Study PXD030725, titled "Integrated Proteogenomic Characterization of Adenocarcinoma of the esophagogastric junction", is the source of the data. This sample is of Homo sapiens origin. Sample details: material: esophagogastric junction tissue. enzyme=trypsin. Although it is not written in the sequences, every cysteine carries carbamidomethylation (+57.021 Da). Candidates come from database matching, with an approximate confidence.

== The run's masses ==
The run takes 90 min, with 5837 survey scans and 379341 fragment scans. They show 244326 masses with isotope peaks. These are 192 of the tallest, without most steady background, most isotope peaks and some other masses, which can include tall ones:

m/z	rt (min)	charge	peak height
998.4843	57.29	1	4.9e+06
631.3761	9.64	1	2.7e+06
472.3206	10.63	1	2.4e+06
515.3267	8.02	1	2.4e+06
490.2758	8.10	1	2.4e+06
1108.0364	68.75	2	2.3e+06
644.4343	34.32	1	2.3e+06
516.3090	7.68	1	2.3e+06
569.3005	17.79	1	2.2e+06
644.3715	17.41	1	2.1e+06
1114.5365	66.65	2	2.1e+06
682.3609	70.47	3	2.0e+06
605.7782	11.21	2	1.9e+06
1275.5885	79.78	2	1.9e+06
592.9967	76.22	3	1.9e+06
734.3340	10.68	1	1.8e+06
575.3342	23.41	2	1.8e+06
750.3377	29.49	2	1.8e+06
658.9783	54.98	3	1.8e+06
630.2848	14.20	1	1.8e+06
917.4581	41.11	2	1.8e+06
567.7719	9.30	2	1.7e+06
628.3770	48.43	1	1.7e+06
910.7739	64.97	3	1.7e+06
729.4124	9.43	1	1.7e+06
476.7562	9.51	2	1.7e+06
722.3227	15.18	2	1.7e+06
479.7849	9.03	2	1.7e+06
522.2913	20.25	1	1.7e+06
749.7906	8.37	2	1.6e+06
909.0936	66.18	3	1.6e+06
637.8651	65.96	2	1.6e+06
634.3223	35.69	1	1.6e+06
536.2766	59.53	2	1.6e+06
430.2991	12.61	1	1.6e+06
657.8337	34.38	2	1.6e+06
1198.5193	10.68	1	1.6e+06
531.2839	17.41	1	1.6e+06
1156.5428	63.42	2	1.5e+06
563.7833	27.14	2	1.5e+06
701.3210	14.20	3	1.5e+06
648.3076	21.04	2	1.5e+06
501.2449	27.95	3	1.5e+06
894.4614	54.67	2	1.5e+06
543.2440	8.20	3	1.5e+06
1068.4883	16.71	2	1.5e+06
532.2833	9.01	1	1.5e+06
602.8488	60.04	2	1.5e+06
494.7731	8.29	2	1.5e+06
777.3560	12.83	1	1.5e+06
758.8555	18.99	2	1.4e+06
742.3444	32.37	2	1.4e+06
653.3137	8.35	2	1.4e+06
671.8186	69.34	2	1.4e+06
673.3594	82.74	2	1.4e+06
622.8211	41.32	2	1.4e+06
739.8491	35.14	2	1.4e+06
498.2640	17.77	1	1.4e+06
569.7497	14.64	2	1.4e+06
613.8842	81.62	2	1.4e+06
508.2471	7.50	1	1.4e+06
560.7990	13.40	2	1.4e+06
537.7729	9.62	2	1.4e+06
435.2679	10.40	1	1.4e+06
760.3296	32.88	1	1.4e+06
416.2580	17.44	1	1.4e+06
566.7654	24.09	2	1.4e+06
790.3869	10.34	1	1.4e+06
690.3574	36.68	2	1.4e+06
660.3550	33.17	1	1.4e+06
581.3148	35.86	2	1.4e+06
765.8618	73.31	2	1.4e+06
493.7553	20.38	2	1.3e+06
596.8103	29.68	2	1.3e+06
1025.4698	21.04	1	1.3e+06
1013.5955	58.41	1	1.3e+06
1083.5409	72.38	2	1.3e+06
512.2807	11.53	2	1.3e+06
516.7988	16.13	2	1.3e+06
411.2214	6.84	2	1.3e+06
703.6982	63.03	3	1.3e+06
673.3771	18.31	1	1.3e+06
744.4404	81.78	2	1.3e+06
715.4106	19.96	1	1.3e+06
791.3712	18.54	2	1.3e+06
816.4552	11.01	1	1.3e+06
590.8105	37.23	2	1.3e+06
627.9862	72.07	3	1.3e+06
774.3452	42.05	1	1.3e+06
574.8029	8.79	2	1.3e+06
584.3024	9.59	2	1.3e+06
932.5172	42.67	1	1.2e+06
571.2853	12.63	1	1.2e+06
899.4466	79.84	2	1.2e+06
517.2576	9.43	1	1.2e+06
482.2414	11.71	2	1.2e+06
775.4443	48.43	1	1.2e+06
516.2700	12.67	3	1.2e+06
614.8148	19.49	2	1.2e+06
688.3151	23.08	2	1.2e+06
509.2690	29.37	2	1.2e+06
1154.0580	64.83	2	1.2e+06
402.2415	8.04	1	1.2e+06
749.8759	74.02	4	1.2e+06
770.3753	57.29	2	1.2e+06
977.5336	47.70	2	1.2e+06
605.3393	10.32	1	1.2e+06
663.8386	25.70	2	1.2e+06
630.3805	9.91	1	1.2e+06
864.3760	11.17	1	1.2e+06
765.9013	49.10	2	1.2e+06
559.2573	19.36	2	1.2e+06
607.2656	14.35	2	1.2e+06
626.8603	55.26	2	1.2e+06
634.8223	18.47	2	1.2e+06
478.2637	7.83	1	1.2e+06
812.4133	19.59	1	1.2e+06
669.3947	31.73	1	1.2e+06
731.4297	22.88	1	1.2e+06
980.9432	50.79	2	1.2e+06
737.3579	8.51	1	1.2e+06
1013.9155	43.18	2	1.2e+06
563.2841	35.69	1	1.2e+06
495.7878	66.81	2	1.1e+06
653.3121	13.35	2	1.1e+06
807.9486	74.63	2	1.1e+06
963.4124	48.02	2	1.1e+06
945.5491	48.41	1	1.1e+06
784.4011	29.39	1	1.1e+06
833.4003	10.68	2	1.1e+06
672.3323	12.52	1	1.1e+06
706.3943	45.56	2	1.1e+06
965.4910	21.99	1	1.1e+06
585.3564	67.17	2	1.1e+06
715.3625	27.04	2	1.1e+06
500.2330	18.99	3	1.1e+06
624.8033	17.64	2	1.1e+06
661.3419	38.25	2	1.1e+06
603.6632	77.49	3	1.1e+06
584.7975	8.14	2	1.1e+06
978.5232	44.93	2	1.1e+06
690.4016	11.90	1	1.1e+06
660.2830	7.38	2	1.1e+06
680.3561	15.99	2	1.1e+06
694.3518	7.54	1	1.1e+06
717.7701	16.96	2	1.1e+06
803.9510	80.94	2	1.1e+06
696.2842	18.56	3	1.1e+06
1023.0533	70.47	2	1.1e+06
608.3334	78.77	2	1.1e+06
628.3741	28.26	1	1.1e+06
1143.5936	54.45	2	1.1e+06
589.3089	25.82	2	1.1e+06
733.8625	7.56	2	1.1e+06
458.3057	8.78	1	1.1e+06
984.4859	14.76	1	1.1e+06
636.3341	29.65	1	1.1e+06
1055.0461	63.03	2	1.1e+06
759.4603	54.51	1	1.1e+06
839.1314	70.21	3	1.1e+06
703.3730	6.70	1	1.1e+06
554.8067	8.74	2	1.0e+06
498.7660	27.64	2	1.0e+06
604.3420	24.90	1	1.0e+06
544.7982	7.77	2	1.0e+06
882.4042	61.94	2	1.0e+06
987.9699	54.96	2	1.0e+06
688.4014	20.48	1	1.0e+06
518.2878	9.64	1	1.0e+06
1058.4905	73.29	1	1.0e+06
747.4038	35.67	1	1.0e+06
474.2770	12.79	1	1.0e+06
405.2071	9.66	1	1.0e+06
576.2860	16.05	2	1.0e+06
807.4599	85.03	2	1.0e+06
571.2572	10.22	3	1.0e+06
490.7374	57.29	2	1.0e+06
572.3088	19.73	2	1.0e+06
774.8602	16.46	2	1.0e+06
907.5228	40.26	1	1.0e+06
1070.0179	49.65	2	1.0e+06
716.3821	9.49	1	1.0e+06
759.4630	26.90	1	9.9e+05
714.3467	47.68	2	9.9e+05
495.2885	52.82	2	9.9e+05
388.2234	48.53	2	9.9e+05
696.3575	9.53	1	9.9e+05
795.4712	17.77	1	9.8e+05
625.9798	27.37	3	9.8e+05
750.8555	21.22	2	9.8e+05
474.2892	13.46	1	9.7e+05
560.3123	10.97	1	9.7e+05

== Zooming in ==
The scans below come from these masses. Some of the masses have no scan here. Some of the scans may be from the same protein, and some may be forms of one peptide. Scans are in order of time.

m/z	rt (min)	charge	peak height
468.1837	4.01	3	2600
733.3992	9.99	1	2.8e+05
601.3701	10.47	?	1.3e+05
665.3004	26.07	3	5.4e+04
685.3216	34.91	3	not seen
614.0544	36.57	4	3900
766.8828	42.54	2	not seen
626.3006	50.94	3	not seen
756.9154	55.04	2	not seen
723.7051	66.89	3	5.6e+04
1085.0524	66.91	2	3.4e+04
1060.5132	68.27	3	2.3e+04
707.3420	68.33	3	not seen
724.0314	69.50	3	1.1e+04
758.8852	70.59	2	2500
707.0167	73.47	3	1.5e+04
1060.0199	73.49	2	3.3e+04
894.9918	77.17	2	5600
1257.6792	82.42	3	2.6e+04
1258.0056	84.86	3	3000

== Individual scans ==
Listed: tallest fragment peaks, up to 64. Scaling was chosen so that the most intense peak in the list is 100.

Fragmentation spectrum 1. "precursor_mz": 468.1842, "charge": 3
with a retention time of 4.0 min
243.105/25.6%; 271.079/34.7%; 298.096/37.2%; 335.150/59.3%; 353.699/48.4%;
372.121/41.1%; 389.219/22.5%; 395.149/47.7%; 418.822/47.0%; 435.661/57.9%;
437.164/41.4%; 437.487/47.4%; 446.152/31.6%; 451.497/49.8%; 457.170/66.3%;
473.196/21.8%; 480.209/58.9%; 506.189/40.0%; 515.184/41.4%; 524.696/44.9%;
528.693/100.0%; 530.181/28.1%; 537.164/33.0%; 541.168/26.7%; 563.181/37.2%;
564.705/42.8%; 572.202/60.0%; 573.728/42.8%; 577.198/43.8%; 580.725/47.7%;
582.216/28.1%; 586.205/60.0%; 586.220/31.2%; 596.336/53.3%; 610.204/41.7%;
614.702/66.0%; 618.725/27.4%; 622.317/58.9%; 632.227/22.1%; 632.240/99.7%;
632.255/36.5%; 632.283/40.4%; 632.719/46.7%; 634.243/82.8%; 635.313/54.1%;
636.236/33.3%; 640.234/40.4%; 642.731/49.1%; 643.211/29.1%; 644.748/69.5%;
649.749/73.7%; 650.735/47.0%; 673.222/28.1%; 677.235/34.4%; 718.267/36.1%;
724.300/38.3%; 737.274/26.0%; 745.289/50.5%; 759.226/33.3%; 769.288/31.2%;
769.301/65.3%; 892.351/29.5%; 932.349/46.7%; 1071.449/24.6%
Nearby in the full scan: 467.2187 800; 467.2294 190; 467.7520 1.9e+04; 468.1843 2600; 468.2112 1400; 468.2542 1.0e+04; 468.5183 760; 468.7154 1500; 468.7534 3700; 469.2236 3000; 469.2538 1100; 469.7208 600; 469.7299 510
Marked peaks:
y4: 632.240
y9(2+): 644.748
b7-H2O(2+): 457.170
y5: 769.301
y2: 335.150
y8(2+): 580.725
y6: 932.349
y7-NH3(2+): 515.184
y9-NH3(2+): 636.236
b2: 243.105
Rank 1: NQNNYHCHCR, 0.99
From: Sialidase-1 (NEU1, Q99519)

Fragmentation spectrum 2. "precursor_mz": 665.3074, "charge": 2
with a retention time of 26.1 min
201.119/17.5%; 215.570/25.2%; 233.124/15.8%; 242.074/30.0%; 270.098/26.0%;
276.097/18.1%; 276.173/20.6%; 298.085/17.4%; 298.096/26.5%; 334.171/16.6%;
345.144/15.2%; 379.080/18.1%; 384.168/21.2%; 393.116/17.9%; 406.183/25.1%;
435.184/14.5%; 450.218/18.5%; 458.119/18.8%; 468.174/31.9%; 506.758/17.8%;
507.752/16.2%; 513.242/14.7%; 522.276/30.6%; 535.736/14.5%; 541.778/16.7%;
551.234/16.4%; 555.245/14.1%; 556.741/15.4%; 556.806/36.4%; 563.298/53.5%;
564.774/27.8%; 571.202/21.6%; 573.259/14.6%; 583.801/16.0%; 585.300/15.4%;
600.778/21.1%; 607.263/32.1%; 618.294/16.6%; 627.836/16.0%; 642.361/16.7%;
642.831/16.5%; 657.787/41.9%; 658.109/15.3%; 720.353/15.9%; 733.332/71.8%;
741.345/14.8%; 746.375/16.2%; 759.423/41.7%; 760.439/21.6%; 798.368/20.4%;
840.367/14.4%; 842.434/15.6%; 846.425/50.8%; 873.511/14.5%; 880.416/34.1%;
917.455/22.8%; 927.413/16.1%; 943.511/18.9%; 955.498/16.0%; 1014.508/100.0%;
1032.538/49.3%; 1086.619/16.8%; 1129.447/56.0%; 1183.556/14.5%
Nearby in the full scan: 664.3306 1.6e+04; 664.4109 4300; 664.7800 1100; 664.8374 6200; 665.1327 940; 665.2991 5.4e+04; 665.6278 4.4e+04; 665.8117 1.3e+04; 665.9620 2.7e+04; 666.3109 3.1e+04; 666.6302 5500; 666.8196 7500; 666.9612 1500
Marked peaks:
y5: 563.298
y9: 1032.538
y7: 759.423
b7: 880.416
b2: 298.096
a2: 270.098
b4: 571.202
b6(2+): 384.168
b3: 458.119
y4: 450.218
y10(2+): 585.300
Rank 1: CHCLPVLSTDK, 0.98
From: COP9 signalosome complex subunit 6 (COPS6, Q7L5N1)

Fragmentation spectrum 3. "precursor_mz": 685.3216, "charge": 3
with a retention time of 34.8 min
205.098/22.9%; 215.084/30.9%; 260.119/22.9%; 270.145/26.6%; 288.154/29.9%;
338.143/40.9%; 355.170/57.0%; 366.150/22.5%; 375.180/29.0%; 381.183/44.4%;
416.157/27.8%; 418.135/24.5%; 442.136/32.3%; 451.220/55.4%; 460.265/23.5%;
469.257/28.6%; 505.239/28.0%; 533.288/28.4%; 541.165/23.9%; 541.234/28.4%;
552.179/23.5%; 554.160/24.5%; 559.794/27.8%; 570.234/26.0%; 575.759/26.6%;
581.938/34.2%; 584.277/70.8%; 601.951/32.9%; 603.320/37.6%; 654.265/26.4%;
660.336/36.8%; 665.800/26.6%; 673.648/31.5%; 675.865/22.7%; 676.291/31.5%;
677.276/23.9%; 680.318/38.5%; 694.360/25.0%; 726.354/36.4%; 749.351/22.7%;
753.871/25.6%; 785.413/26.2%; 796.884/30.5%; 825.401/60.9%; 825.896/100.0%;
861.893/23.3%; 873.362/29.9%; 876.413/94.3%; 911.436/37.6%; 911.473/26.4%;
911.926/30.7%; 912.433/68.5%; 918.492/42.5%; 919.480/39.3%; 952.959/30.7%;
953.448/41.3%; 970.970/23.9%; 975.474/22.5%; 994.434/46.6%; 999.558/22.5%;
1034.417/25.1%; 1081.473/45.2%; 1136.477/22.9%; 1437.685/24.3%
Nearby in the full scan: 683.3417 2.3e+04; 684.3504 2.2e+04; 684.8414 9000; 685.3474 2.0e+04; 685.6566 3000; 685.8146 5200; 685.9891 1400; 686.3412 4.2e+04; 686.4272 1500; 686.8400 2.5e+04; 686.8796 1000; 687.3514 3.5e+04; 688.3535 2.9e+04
Marked peaks:
y16(2+) isotope: 825.896
y17(3+): 584.277
y16(2+): 825.401
y3: 355.170
y8: 918.492
y19-NH3(2+): 953.448
y3-NH3: 338.143
y11(2+): 603.320
y18(2+): 911.436
y12(2+): 660.336
b2-H2O: 215.084
y19-H2O(2+): 952.959
y15(2+): 796.884
internal STV: 288.154
y10(2+): 559.794
internal STV-H2O: 270.145
a2: 205.098
b12: 1136.477
Rank 1: MTATGSGENSTVAEHLIAQH, 0.90
From: COP9 signalosome complex subunit 6 (COPS6, Q7L5N1)

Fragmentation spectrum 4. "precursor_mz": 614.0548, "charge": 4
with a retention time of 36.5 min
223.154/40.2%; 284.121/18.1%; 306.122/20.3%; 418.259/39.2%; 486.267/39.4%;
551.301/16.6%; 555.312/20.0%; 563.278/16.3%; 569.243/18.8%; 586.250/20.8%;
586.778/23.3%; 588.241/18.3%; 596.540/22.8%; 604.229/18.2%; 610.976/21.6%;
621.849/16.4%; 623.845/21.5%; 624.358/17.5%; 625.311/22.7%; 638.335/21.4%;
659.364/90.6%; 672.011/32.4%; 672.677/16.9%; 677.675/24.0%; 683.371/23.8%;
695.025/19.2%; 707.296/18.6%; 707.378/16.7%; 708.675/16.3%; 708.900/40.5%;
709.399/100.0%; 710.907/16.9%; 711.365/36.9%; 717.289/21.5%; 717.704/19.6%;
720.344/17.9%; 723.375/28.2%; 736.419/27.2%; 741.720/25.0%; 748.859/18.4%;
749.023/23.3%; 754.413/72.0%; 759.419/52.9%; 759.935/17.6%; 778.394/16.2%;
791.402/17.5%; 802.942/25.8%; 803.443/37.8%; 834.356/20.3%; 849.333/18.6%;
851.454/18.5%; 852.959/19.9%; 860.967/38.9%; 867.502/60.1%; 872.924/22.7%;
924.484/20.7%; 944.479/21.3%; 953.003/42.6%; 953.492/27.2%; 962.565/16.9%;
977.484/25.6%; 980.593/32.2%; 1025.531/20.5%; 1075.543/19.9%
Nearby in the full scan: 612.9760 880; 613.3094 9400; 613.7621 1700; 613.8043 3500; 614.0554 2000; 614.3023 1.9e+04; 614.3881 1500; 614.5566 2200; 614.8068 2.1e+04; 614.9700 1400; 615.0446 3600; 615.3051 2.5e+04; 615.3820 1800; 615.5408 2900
Against scan 3, this peptide measures about 399.25 Da heavier. Shifted by that mass, divided by the ion's charge: that scan's y3 to 754.413 (y7 here), y10(2+) to 759.419 (y14(2+) here), y11(2+) to 802.942 (y15(2+) here).
Marked peaks:
y12(2+): 659.364
y7: 754.413
y8: 867.502
y14(2+): 759.419
y18(2+): 953.003
y13(2+): 708.900
y4: 418.259
y15(2+) isotope: 803.443
y9: 980.593
y7-H2O: 736.419
y15(2+): 802.942
y6: 683.371
y11(2+): 623.845
b8-H2O: 717.289
y18-NH3(2+): 944.479
y17(2+): 924.484
y21(2+): 1075.543
b9: 849.333
y16-NH3(2+): 851.454
b7-H2O: 588.241
y9-H2O: 962.565
Rank 1: MTATGSGENSTVAEHLIAQHSAIK, 0.99
From: COP9 signalosome complex subunit 6 (COPS6, Q7L5N1)

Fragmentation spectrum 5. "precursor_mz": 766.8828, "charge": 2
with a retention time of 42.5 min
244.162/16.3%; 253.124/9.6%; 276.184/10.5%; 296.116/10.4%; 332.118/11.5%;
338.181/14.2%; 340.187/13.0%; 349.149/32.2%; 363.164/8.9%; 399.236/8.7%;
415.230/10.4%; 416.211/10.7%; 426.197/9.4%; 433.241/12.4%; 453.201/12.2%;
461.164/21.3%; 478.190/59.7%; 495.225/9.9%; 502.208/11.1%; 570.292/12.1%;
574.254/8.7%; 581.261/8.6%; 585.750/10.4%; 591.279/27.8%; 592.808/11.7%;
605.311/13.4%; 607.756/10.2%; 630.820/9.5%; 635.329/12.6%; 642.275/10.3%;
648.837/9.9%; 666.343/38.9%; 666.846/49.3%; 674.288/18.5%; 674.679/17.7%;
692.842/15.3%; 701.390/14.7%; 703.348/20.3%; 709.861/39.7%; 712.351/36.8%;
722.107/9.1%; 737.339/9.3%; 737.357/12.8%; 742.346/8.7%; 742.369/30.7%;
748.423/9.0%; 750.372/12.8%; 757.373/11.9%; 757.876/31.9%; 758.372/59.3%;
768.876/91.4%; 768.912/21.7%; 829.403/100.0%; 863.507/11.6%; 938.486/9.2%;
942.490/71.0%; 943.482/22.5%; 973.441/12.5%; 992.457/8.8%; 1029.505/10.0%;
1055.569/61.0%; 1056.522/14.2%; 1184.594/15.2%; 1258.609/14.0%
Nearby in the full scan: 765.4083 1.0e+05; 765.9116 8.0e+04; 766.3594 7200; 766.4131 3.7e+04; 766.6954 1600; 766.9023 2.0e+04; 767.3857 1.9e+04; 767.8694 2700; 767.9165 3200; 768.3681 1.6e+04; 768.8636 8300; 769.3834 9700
Marked peaks:
y7: 829.403
y8: 942.490
y9: 1055.569
b4: 478.190
precursor-NH3(2+): 758.372
y11(2+) isotope: 666.846
y12(2+): 709.861
y11(2+): 666.343
b3: 349.149
precursor-H2O(2+): 757.876
y6: 742.369
b5: 591.279
b4-NH3: 461.164
y10: 1184.594
internal LSH: 338.181
y5: 605.311
y10(2+): 592.808
b3-NH3: 332.118
b9: 1029.505
b5-NH3: 574.254
Rank 1: NSFELLSHTVEEK, 0.99
From: COP9 signalosome complex subunit 6 (COPS6, Q7L5N1)

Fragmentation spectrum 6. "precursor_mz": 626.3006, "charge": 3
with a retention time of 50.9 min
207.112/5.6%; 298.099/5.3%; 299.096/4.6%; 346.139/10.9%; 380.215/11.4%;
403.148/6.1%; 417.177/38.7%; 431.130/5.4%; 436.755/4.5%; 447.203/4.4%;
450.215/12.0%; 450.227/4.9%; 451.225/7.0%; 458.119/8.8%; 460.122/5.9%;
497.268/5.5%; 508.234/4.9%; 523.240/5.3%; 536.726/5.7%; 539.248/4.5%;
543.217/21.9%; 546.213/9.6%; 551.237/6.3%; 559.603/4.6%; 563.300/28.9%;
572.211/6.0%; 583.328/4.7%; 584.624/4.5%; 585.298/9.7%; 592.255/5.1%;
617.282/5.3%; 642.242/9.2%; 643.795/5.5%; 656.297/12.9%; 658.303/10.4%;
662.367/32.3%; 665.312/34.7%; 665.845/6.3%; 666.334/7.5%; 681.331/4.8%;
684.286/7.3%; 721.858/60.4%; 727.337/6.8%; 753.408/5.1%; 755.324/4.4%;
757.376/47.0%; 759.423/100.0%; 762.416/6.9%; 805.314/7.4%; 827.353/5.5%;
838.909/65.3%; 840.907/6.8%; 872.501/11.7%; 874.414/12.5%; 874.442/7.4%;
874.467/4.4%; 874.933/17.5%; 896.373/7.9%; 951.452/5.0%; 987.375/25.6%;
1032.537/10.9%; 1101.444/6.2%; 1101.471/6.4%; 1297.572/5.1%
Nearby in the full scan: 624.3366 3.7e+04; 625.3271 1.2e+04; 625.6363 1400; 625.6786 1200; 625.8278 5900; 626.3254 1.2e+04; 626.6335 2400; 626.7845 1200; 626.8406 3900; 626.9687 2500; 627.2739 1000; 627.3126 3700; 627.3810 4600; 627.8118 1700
Relative to scan 2, this peptide measures about 547.28 Da heavier. Shared peaks include that scan's y4, y5, y7, y9 and y10(2+).
Marked peaks:
y7: 759.423
y14(2+): 838.909
y12(2+): 721.858
y13(2+): 757.376
b4-H2O: 417.177
y11(2+): 665.312
y6: 662.367
y5: 563.300
b8-H2O: 987.375
y4: 450.215
y8: 872.501
y7(2+): 380.215
y9: 1032.537
b3-H2O: 346.139
y10(2+): 585.298
b7-H2O: 827.353
internal HCLP: 508.234
y14(3+): 559.603
y8(2+): 436.755
Rank 1: EAYALCHCLPVLSTDK, 0.99
From: COP9 signalosome complex subunit 6 (COPS6, Q7L5N1)

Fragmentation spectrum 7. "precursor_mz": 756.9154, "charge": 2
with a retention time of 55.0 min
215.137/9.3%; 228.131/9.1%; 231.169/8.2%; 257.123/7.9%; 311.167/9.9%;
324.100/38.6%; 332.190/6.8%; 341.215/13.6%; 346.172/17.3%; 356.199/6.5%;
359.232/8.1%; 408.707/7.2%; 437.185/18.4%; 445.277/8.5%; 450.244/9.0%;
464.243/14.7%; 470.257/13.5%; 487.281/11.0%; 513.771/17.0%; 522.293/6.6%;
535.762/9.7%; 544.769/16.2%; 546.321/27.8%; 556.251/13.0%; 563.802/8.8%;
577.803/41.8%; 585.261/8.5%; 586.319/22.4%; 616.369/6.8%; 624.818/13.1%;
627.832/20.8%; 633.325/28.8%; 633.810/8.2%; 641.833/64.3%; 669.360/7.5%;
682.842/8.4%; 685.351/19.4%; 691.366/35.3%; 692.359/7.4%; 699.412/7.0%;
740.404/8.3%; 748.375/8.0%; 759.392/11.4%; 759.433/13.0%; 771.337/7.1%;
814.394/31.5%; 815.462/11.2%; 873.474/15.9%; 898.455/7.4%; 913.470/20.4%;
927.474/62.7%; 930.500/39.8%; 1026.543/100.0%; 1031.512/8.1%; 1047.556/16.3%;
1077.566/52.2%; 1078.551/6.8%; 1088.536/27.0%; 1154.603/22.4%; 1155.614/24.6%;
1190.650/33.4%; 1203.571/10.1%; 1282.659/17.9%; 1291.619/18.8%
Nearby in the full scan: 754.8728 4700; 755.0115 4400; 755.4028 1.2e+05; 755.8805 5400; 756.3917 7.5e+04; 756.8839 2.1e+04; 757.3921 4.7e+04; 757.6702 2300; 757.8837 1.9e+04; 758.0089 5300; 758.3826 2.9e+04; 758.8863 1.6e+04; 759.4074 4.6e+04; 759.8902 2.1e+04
Marked peaks:
b9: 1026.543
b11(2+): 641.833
b8: 927.474
b10(2+): 577.803
b12(2+): 691.366
b7: 814.394
b11-NH3(2+): 633.325
b10 isotope: 1155.614
b10: 1154.603
b6: 685.351
b11: 1282.659
b9(2+): 513.771
b8(2+): 464.243
y3-H2O: 341.215
y4-NH3: 470.257
y4: 487.281
y2: 231.169
y3: 359.232
internal QQ: 257.123
Rank 1: KPTETQELVQQVL, 0.99
From: AP-1 complex subunit beta-1 (AP1B1, Q10567)

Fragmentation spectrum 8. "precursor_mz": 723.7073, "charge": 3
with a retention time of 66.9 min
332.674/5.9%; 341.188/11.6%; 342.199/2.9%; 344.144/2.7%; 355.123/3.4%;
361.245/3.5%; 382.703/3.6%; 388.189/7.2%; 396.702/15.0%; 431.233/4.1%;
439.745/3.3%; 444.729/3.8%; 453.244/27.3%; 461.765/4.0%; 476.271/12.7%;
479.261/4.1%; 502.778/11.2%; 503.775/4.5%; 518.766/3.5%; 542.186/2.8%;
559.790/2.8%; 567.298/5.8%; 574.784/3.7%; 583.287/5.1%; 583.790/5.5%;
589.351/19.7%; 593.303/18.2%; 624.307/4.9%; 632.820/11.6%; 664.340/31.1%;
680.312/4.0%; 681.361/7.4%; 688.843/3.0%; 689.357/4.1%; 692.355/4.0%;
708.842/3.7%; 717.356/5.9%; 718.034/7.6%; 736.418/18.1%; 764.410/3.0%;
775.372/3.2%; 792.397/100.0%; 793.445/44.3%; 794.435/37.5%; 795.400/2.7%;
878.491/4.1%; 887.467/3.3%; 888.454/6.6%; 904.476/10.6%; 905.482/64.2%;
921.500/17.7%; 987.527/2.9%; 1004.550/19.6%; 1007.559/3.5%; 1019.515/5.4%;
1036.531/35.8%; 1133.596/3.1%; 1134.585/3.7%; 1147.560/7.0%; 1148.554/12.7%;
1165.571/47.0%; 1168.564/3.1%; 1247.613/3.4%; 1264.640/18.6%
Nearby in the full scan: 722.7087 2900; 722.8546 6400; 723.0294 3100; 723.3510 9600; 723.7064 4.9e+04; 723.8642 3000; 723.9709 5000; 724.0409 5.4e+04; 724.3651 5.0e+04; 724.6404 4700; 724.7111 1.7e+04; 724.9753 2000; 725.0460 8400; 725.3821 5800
Marked peaks:
b7: 792.397
b8: 905.482
y10: 1165.571
y7: 793.445
y9: 1036.531
b6: 664.340
b8(2+): 453.244
y5: 589.351
b9: 1004.550
y11: 1264.640
b5: 593.303
y6: 736.418
y8: 921.500
b7(2+): 396.702
y4: 476.271
y10-NH3: 1148.554
y11(2+): 632.820
b9(2+): 502.778
y8-NH3: 904.476
precursor-NH3(3+): 718.034
b7-NH3(2+): 388.189
y10-H2O: 1147.560
b8-NH3: 888.454
b6(2+): 332.674
b13(2+): 717.356
b10(2+): 567.298
y10(2+) isotope: 583.790
y9-NH3: 1019.515
y10(2+): 583.287
y11-NH3(2+): 624.307
b4: 479.261
y12(2+): 689.357
b8-NH3(2+): 444.729
y10-NH3(2+): 574.784
b13-NH3(2+): 708.842
y3: 361.245
y9(2+): 518.766
y11-NH3: 1247.613
b8-H2O: 887.467
b7-NH3: 775.372
b10: 1133.596
b12(2+): 688.843
b9-NH3: 987.527
internal LVE: 342.199
internal VED: 344.144
Rank 1: LHDINAQLVEDQGFLDTLK, 0.99
From: AP-1 complex subunit beta-1 (AP1B1, Q10567)

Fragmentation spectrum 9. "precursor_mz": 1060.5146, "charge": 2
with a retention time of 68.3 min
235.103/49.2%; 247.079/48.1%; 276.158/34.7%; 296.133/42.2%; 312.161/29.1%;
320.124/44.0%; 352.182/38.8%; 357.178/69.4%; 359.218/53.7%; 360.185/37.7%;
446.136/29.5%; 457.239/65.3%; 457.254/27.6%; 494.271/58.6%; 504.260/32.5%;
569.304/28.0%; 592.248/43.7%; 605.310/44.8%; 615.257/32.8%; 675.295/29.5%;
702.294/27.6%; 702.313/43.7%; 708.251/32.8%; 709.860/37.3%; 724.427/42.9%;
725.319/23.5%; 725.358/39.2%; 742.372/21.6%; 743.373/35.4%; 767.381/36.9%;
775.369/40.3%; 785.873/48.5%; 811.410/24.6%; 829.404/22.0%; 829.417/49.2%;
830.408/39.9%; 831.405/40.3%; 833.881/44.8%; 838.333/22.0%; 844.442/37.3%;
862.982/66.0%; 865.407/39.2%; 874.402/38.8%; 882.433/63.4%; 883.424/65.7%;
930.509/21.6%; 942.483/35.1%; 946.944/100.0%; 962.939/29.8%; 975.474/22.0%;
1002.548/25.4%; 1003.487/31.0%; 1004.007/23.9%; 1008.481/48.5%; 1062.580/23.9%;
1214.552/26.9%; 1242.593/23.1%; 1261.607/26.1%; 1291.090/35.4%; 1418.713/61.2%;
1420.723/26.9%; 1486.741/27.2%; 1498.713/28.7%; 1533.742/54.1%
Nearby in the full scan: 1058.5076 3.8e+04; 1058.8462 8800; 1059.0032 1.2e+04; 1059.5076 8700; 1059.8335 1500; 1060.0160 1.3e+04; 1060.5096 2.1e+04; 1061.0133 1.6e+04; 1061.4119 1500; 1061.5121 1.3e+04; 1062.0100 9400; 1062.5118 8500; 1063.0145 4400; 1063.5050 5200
Compared with scan 5, the neutral mass is about 587.26 Da heavier. The peaks in common include scan 5's y5, y6, y7, y8 and y12(2+).
Marked peaks:
y16(2+): 946.944
b3: 357.178
y15(2+): 882.433
y12: 1418.713
y13: 1533.742
y5: 605.310
b6: 702.313
y6-NH3: 725.358
y12(2+): 709.860
y13(2+): 767.381
y8: 942.483
y2: 276.158
y4: 504.260
y17(2+): 1003.487
b13-NH3: 1498.713
y7-H2O: 811.410
y7: 829.404
y6: 742.372
Rank 1: NIEVMN[Deamidated]SFELLSHTVEEK, 0.99
From: COP9 signalosome complex subunit 6 (COPS6, Q7L5N1)

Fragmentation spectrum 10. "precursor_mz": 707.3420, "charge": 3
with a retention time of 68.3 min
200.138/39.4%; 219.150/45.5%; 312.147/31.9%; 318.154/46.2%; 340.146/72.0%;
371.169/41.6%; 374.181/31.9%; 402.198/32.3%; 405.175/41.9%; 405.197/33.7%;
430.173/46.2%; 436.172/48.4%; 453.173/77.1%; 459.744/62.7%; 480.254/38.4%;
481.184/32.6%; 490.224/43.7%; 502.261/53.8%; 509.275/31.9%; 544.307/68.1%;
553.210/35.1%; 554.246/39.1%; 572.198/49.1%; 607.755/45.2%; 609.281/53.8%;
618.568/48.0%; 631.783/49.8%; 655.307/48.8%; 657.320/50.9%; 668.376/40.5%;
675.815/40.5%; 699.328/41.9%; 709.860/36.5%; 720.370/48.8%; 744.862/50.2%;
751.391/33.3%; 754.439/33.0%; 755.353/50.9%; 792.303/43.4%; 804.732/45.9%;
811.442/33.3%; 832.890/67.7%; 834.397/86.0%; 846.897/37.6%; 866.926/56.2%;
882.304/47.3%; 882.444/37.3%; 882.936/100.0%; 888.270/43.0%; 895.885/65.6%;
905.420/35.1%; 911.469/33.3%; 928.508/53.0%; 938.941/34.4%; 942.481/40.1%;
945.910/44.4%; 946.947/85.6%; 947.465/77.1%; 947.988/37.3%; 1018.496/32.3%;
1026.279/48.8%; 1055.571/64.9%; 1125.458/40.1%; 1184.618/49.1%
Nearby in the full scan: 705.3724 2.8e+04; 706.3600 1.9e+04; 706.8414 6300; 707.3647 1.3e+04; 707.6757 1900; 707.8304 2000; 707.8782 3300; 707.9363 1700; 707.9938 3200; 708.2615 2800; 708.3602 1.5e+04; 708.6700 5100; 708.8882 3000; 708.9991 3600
Same neutral mass as scan 9, in a different charge state and at about the same time. Shared peaks include scan 9's y8, y12(2+), y15(2+) and y16(2+).
Marked peaks:
y16(2+): 946.947
b3-NH3: 340.146
y14(2+): 832.890
y9: 1055.571
y10: 1184.618
y8: 942.481
a2: 200.138
y15(2+): 882.444
y12(2+): 709.860
y3: 405.197
Rank 1: NIEVMN[Deamidated]SFELLSHTVEEK, 0.85
From: COP9 signalosome complex subunit 6 (COPS6, Q7L5N1)

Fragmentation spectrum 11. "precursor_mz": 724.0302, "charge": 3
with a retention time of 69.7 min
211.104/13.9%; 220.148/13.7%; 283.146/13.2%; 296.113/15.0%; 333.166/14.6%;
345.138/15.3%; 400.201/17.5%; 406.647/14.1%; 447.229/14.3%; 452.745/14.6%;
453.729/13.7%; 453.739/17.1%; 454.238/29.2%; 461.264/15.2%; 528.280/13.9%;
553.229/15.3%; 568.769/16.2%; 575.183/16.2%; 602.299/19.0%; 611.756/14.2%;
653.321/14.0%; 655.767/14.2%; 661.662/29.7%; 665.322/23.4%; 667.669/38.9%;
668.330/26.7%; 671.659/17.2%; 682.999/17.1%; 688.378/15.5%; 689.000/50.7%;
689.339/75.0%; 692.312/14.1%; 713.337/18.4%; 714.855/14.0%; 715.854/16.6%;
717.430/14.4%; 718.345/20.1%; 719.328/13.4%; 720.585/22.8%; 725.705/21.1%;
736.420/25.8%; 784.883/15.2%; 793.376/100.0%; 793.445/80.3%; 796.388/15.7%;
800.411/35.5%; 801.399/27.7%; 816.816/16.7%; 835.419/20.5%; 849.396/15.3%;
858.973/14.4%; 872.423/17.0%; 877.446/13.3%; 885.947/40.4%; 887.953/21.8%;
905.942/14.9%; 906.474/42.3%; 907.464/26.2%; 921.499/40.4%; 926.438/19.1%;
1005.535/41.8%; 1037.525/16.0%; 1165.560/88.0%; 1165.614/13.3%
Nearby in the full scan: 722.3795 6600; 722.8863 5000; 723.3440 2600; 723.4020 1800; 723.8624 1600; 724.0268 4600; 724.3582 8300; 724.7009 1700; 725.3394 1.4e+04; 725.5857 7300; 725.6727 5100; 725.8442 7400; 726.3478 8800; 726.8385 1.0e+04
Compared with scan 8, the neutral mass is about 0.97 Da heavier. Recurring here: scan 8's y6, y7, y8 and y10. Shifted by that mass, divided by the ion's charge: that scan's b6 to 665.322, b6(2+) to 333.166, b7 to 793.376, b8(2+) to 453.739, b9 to 1005.535.
Marked peaks:
b7: 793.376
y10: 1165.560
y7: 793.445
b12(2+): 689.339
b8: 906.474
b9: 1005.535
y8: 921.499
y6: 736.420
b6: 665.322
b8(2+): 453.739
y8(2+): 461.264
b6(2+): 333.166
y8-NH3(2+): 452.745
Rank 1: LHDIN[Deamidated]AQLVEDQGFLDTLK, 0.75
From: AP-1 complex subunit beta-1 (AP1B1, Q10567), if the peptide is right

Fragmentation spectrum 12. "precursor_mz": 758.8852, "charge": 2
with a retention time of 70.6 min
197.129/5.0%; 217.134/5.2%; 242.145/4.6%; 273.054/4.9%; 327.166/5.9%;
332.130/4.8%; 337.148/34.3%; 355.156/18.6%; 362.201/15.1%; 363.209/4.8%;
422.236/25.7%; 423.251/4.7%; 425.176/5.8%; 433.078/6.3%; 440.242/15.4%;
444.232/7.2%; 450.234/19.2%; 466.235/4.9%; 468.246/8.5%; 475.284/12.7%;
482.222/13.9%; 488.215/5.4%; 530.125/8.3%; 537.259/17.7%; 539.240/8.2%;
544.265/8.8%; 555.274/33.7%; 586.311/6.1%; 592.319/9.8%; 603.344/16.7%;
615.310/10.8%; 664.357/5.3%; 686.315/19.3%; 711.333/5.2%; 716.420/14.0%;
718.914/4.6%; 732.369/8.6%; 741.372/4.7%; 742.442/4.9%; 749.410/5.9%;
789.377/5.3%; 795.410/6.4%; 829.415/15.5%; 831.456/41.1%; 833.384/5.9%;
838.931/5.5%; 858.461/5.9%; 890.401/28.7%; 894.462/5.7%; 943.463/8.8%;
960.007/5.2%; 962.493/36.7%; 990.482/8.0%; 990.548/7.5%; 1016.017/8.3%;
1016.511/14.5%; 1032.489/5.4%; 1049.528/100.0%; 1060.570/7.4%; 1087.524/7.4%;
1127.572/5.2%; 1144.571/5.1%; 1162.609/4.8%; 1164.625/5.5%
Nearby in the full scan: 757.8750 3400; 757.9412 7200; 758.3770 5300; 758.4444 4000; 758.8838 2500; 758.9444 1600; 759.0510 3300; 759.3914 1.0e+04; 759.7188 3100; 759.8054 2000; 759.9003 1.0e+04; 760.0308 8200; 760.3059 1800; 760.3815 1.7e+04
Marked peaks:
y9: 1049.528
y7: 831.456
y8: 962.493
b4-H2O: 337.148
b6: 555.274
b7: 686.315
b5-H2O: 450.234
b4: 355.156
b6-H2O: 537.259
y5: 603.344
y3: 362.201
y6: 716.420
y4: 475.284
b5: 468.246
y5-NH3: 586.311
a4: 327.166
internal MDLQ: 488.215
y9-NH3: 1032.489
y10: 1162.609
Rank 1: [Gln->pyro-Glu]-QVGSISMDLQLTNK, 0.99
From: AP-1 complex subunit beta-1 (AP1B1, Q10567)

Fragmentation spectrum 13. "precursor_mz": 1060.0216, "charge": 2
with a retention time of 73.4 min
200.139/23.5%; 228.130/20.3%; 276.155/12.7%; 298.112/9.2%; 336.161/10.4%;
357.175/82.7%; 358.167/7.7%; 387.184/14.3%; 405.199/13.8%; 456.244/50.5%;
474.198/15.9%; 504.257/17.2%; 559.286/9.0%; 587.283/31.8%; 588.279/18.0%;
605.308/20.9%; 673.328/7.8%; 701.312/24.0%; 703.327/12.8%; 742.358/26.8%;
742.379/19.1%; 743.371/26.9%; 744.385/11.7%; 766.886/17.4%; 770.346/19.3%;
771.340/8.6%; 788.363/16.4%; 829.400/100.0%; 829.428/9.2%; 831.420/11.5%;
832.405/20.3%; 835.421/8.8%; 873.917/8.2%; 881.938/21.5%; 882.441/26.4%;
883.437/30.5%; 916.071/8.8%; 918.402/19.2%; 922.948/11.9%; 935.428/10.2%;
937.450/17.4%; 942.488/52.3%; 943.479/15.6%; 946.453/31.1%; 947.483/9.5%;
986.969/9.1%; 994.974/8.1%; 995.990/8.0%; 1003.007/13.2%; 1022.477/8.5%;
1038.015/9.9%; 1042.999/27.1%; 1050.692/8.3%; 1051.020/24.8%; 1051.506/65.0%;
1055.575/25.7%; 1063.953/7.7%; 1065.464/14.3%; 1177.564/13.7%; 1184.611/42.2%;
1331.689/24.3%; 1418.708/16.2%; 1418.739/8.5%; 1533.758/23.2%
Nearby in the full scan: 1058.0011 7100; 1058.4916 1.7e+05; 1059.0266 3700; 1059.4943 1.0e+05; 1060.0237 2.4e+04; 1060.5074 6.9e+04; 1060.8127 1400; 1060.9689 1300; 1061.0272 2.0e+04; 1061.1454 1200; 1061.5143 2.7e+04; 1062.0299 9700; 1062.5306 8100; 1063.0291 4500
Compared with scan 10, the neutral mass is about 0.98 Da lighter. Recurring here: scan 10's y3, y8, y9 and y10. Shifted by that mass, divided by the ion's charge: scan 10's y14(2+) to 832.405, y15(2+) to 881.938, y16(2+) to 946.453.
Marked peaks:
y7: 829.400
b3: 357.175
precursor-NH3(2+): 1051.506
y8: 942.488
b4: 456.244
y10: 1184.611
b5: 587.283
y16(2+): 946.453
y15(2+) isotope: 882.441
y9: 1055.575
precursor-H2O(2+): 1051.020
y11: 1331.689
a2: 200.139
y15(2+): 881.938
y5: 605.308
b2: 228.130
y14(2+): 832.405
b7-H2O: 770.346
b8-NH3: 918.402
y6: 742.379
y5-NH3: 588.279
y13(2+): 766.886
y16-H2O(2+): 937.450
y4: 504.257
b7: 788.363
y12: 1418.708
internal EVMN: 474.198
y3-H2O: 387.184
y3: 405.199
b10: 1177.564
y17(2+): 1003.007
y2: 276.155
b8: 935.428
b17(2+): 986.969
a5: 559.286
b7-NH3: 771.340
Rank 1: NIEVMNSFELLSHTVEEK, 0.99
From: COP9 signalosome complex subunit 6 (COPS6, Q7L5N1)

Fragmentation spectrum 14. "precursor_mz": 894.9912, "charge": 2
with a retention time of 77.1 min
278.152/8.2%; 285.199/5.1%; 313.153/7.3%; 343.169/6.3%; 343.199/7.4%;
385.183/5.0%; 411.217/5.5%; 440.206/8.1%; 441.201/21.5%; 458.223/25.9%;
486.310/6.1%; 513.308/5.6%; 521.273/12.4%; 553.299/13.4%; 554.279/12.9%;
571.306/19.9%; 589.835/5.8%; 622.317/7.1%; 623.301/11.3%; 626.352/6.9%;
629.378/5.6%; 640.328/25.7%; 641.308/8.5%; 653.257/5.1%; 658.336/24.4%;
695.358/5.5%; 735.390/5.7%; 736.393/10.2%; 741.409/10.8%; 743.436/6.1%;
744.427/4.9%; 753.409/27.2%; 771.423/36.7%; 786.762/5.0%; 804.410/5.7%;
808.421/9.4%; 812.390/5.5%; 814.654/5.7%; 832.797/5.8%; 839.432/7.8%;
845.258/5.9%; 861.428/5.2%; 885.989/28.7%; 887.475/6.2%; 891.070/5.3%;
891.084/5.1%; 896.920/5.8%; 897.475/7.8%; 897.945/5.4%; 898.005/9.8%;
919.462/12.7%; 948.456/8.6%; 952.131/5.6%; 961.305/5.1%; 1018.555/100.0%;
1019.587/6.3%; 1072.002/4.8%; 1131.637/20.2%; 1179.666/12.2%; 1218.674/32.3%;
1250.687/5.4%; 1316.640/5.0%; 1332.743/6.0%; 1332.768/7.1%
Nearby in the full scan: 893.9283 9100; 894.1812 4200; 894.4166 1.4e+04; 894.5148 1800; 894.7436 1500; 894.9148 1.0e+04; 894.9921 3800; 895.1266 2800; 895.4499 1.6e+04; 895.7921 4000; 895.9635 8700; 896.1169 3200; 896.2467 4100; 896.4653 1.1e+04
Marked peaks:
y10: 1018.555
b7: 771.423
y12: 1218.674
precursor-H2O(2+): 885.989
b7-H2O: 753.409
b4: 458.223
b6-H2O: 640.328
b6: 658.336
b4-NH3: 441.201
y11: 1131.637
b5: 571.306
b5-H2O: 553.299
b5-NH3: 554.279
y5: 521.273
y8: 808.421
b6-NH3: 641.308
y2: 278.152
b12-H2O: 1250.687
Rank 1: QTVEISLPLSTVGSVMK, 0.90
From: AP-1 complex subunit beta-1 (AP1B1, Q10567)

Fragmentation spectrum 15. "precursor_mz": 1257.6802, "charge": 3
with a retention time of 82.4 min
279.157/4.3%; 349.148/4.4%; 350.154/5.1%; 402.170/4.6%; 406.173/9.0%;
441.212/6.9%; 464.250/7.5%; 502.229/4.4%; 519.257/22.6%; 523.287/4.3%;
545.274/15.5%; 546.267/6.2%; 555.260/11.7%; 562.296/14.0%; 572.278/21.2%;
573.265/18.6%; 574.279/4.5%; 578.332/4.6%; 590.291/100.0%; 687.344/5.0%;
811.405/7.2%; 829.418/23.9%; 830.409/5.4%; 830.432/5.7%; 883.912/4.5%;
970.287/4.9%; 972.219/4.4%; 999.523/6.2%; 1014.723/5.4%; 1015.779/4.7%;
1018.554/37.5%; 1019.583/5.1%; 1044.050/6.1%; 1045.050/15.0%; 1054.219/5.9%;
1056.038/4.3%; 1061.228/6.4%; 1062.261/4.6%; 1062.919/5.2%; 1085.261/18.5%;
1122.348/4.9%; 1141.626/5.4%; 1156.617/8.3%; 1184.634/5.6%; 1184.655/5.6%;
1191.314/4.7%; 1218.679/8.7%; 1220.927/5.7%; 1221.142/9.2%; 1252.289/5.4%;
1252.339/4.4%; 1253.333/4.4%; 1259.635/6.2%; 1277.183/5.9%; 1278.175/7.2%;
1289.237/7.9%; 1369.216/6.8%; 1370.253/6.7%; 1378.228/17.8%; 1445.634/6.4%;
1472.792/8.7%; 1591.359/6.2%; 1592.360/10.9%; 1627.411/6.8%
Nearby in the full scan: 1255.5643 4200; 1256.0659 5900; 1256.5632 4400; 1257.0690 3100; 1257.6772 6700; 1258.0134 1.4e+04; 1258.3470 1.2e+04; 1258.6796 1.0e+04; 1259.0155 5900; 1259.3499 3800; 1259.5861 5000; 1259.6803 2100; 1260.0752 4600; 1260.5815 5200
Marked peaks:
b6: 590.291
y10: 1018.554
b9: 829.418
b5: 519.257
b6-H2O: 572.278
b6-NH3: 573.265
a6: 562.296
b4: 406.173
y12: 1218.679
y4: 464.250
b9-H2O: 811.405
y31(2+): 1591.359
y20(2+): 1044.050
b25(2+): 1277.183
y23(2+): 1184.634
y34(3+): 1141.626
b7: 687.344
b3: 349.148
b5-NH3: 502.229
b21(2+): 1056.038
Rank 1: NSFGLAPAAPLQVHAPLSPNQTVEISLPLSTVGSVMK, 0.90
From: AP-1 complex subunit beta-1 (AP1B1, Q10567)

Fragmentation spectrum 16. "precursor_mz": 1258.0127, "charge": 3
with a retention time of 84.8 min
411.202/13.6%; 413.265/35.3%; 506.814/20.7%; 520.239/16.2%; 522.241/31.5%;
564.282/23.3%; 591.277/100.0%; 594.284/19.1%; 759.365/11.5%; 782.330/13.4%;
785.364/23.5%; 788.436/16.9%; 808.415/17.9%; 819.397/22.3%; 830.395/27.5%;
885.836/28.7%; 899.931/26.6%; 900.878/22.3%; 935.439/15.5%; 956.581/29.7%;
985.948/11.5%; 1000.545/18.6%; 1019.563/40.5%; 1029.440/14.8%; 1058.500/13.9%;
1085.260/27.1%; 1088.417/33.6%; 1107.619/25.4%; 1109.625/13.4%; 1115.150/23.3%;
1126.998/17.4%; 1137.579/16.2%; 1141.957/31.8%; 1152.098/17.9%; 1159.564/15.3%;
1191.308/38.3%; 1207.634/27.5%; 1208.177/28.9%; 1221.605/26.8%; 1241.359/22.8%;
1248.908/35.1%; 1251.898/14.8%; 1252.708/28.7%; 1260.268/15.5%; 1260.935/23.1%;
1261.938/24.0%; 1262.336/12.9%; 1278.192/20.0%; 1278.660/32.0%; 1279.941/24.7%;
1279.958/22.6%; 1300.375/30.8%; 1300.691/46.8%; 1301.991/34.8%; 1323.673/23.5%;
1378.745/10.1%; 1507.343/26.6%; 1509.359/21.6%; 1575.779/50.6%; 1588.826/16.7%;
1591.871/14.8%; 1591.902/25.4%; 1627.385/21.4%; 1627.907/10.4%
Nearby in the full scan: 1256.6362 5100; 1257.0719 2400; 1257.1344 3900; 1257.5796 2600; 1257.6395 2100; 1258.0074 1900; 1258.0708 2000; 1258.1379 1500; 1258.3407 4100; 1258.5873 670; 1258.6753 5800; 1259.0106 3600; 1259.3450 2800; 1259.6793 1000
Marked peaks:
b6: 591.277
b9: 830.395
y29(2+): 1507.343
y19(2+): 1000.545
y8: 808.415
b5: 520.239
b8: 759.365
Rank 1: N[Deamidated]SFGLAPAAPLQVHAPLSPNQTVEISLPLSTVGSVMK, 0.50
From: AP-1 complex subunit beta-1 (AP1B1, Q10567), if the peptide is right

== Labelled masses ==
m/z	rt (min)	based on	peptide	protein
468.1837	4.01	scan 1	NQNNYHCHCR	NEU1
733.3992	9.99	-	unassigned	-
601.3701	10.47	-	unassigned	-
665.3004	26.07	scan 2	CHCLPVLSTDK	COPS6
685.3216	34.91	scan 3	MTATGSGENSTVAEHLIAQH	COPS6
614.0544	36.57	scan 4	MTATGSGENSTVAEHLIAQHSAIK	COPS6
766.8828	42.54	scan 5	NSFELLSHTVEEK	COPS6
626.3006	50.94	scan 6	EAYALCHCLPVLSTDK	COPS6
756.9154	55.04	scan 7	KPTETQELVQQVL	AP1B1
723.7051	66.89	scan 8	LHDINAQLVEDQGFLDTLK	AP1B1
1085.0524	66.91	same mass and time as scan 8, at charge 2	LHDINAQLVEDQGFLDTLK	AP1B1
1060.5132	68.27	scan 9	NIEVMN[Deamidated]SFELLSHTVEEK	COPS6
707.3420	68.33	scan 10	NIEVMN[Deamidated]SFELLSHTVEEK	COPS6
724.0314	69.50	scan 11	LHDIN[Deamidated]AQLVEDQGFLDTLK (uncertain)	AP1B1, if the peptide is right
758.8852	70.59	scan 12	[Gln->pyro-Glu]-QVGSISMDLQLTNK	AP1B1
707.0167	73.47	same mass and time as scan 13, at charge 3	NIEVMNSFELLSHTVEEK	COPS6
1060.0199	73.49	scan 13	NIEVMNSFELLSHTVEEK	COPS6
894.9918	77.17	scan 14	QTVEISLPLSTVGSVMK	AP1B1
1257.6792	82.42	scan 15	NSFGLAPAAPLQVHAPLSPNQTVEISLPLSTVGSVMK	AP1B1
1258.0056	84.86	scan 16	N[Deamidated]SFGLAPAAPLQVHAPLSPNQTVEISLPLSTVGSVMK (uncertain)	AP1B1, if the peptide is right

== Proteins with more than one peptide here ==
- Scans 2, 3, 4, 5, 6, 9, 10 and 13: 6 peptides of COP9 signalosome complex subunit 6 (COPS6, Q7L5N1). These scans cover residues 80-97, 206-229 and 259-274 of its 327 residues.
- Scans 7, 8, 12, 14 and 15: 5 peptides of AP-1 complex subunit beta-1 (AP1B1, Q10567). These scans cover residues 148-166, 495-507, 741-754 and 769-805 of its 949 residues. Scans 11 and 16 may belong here too.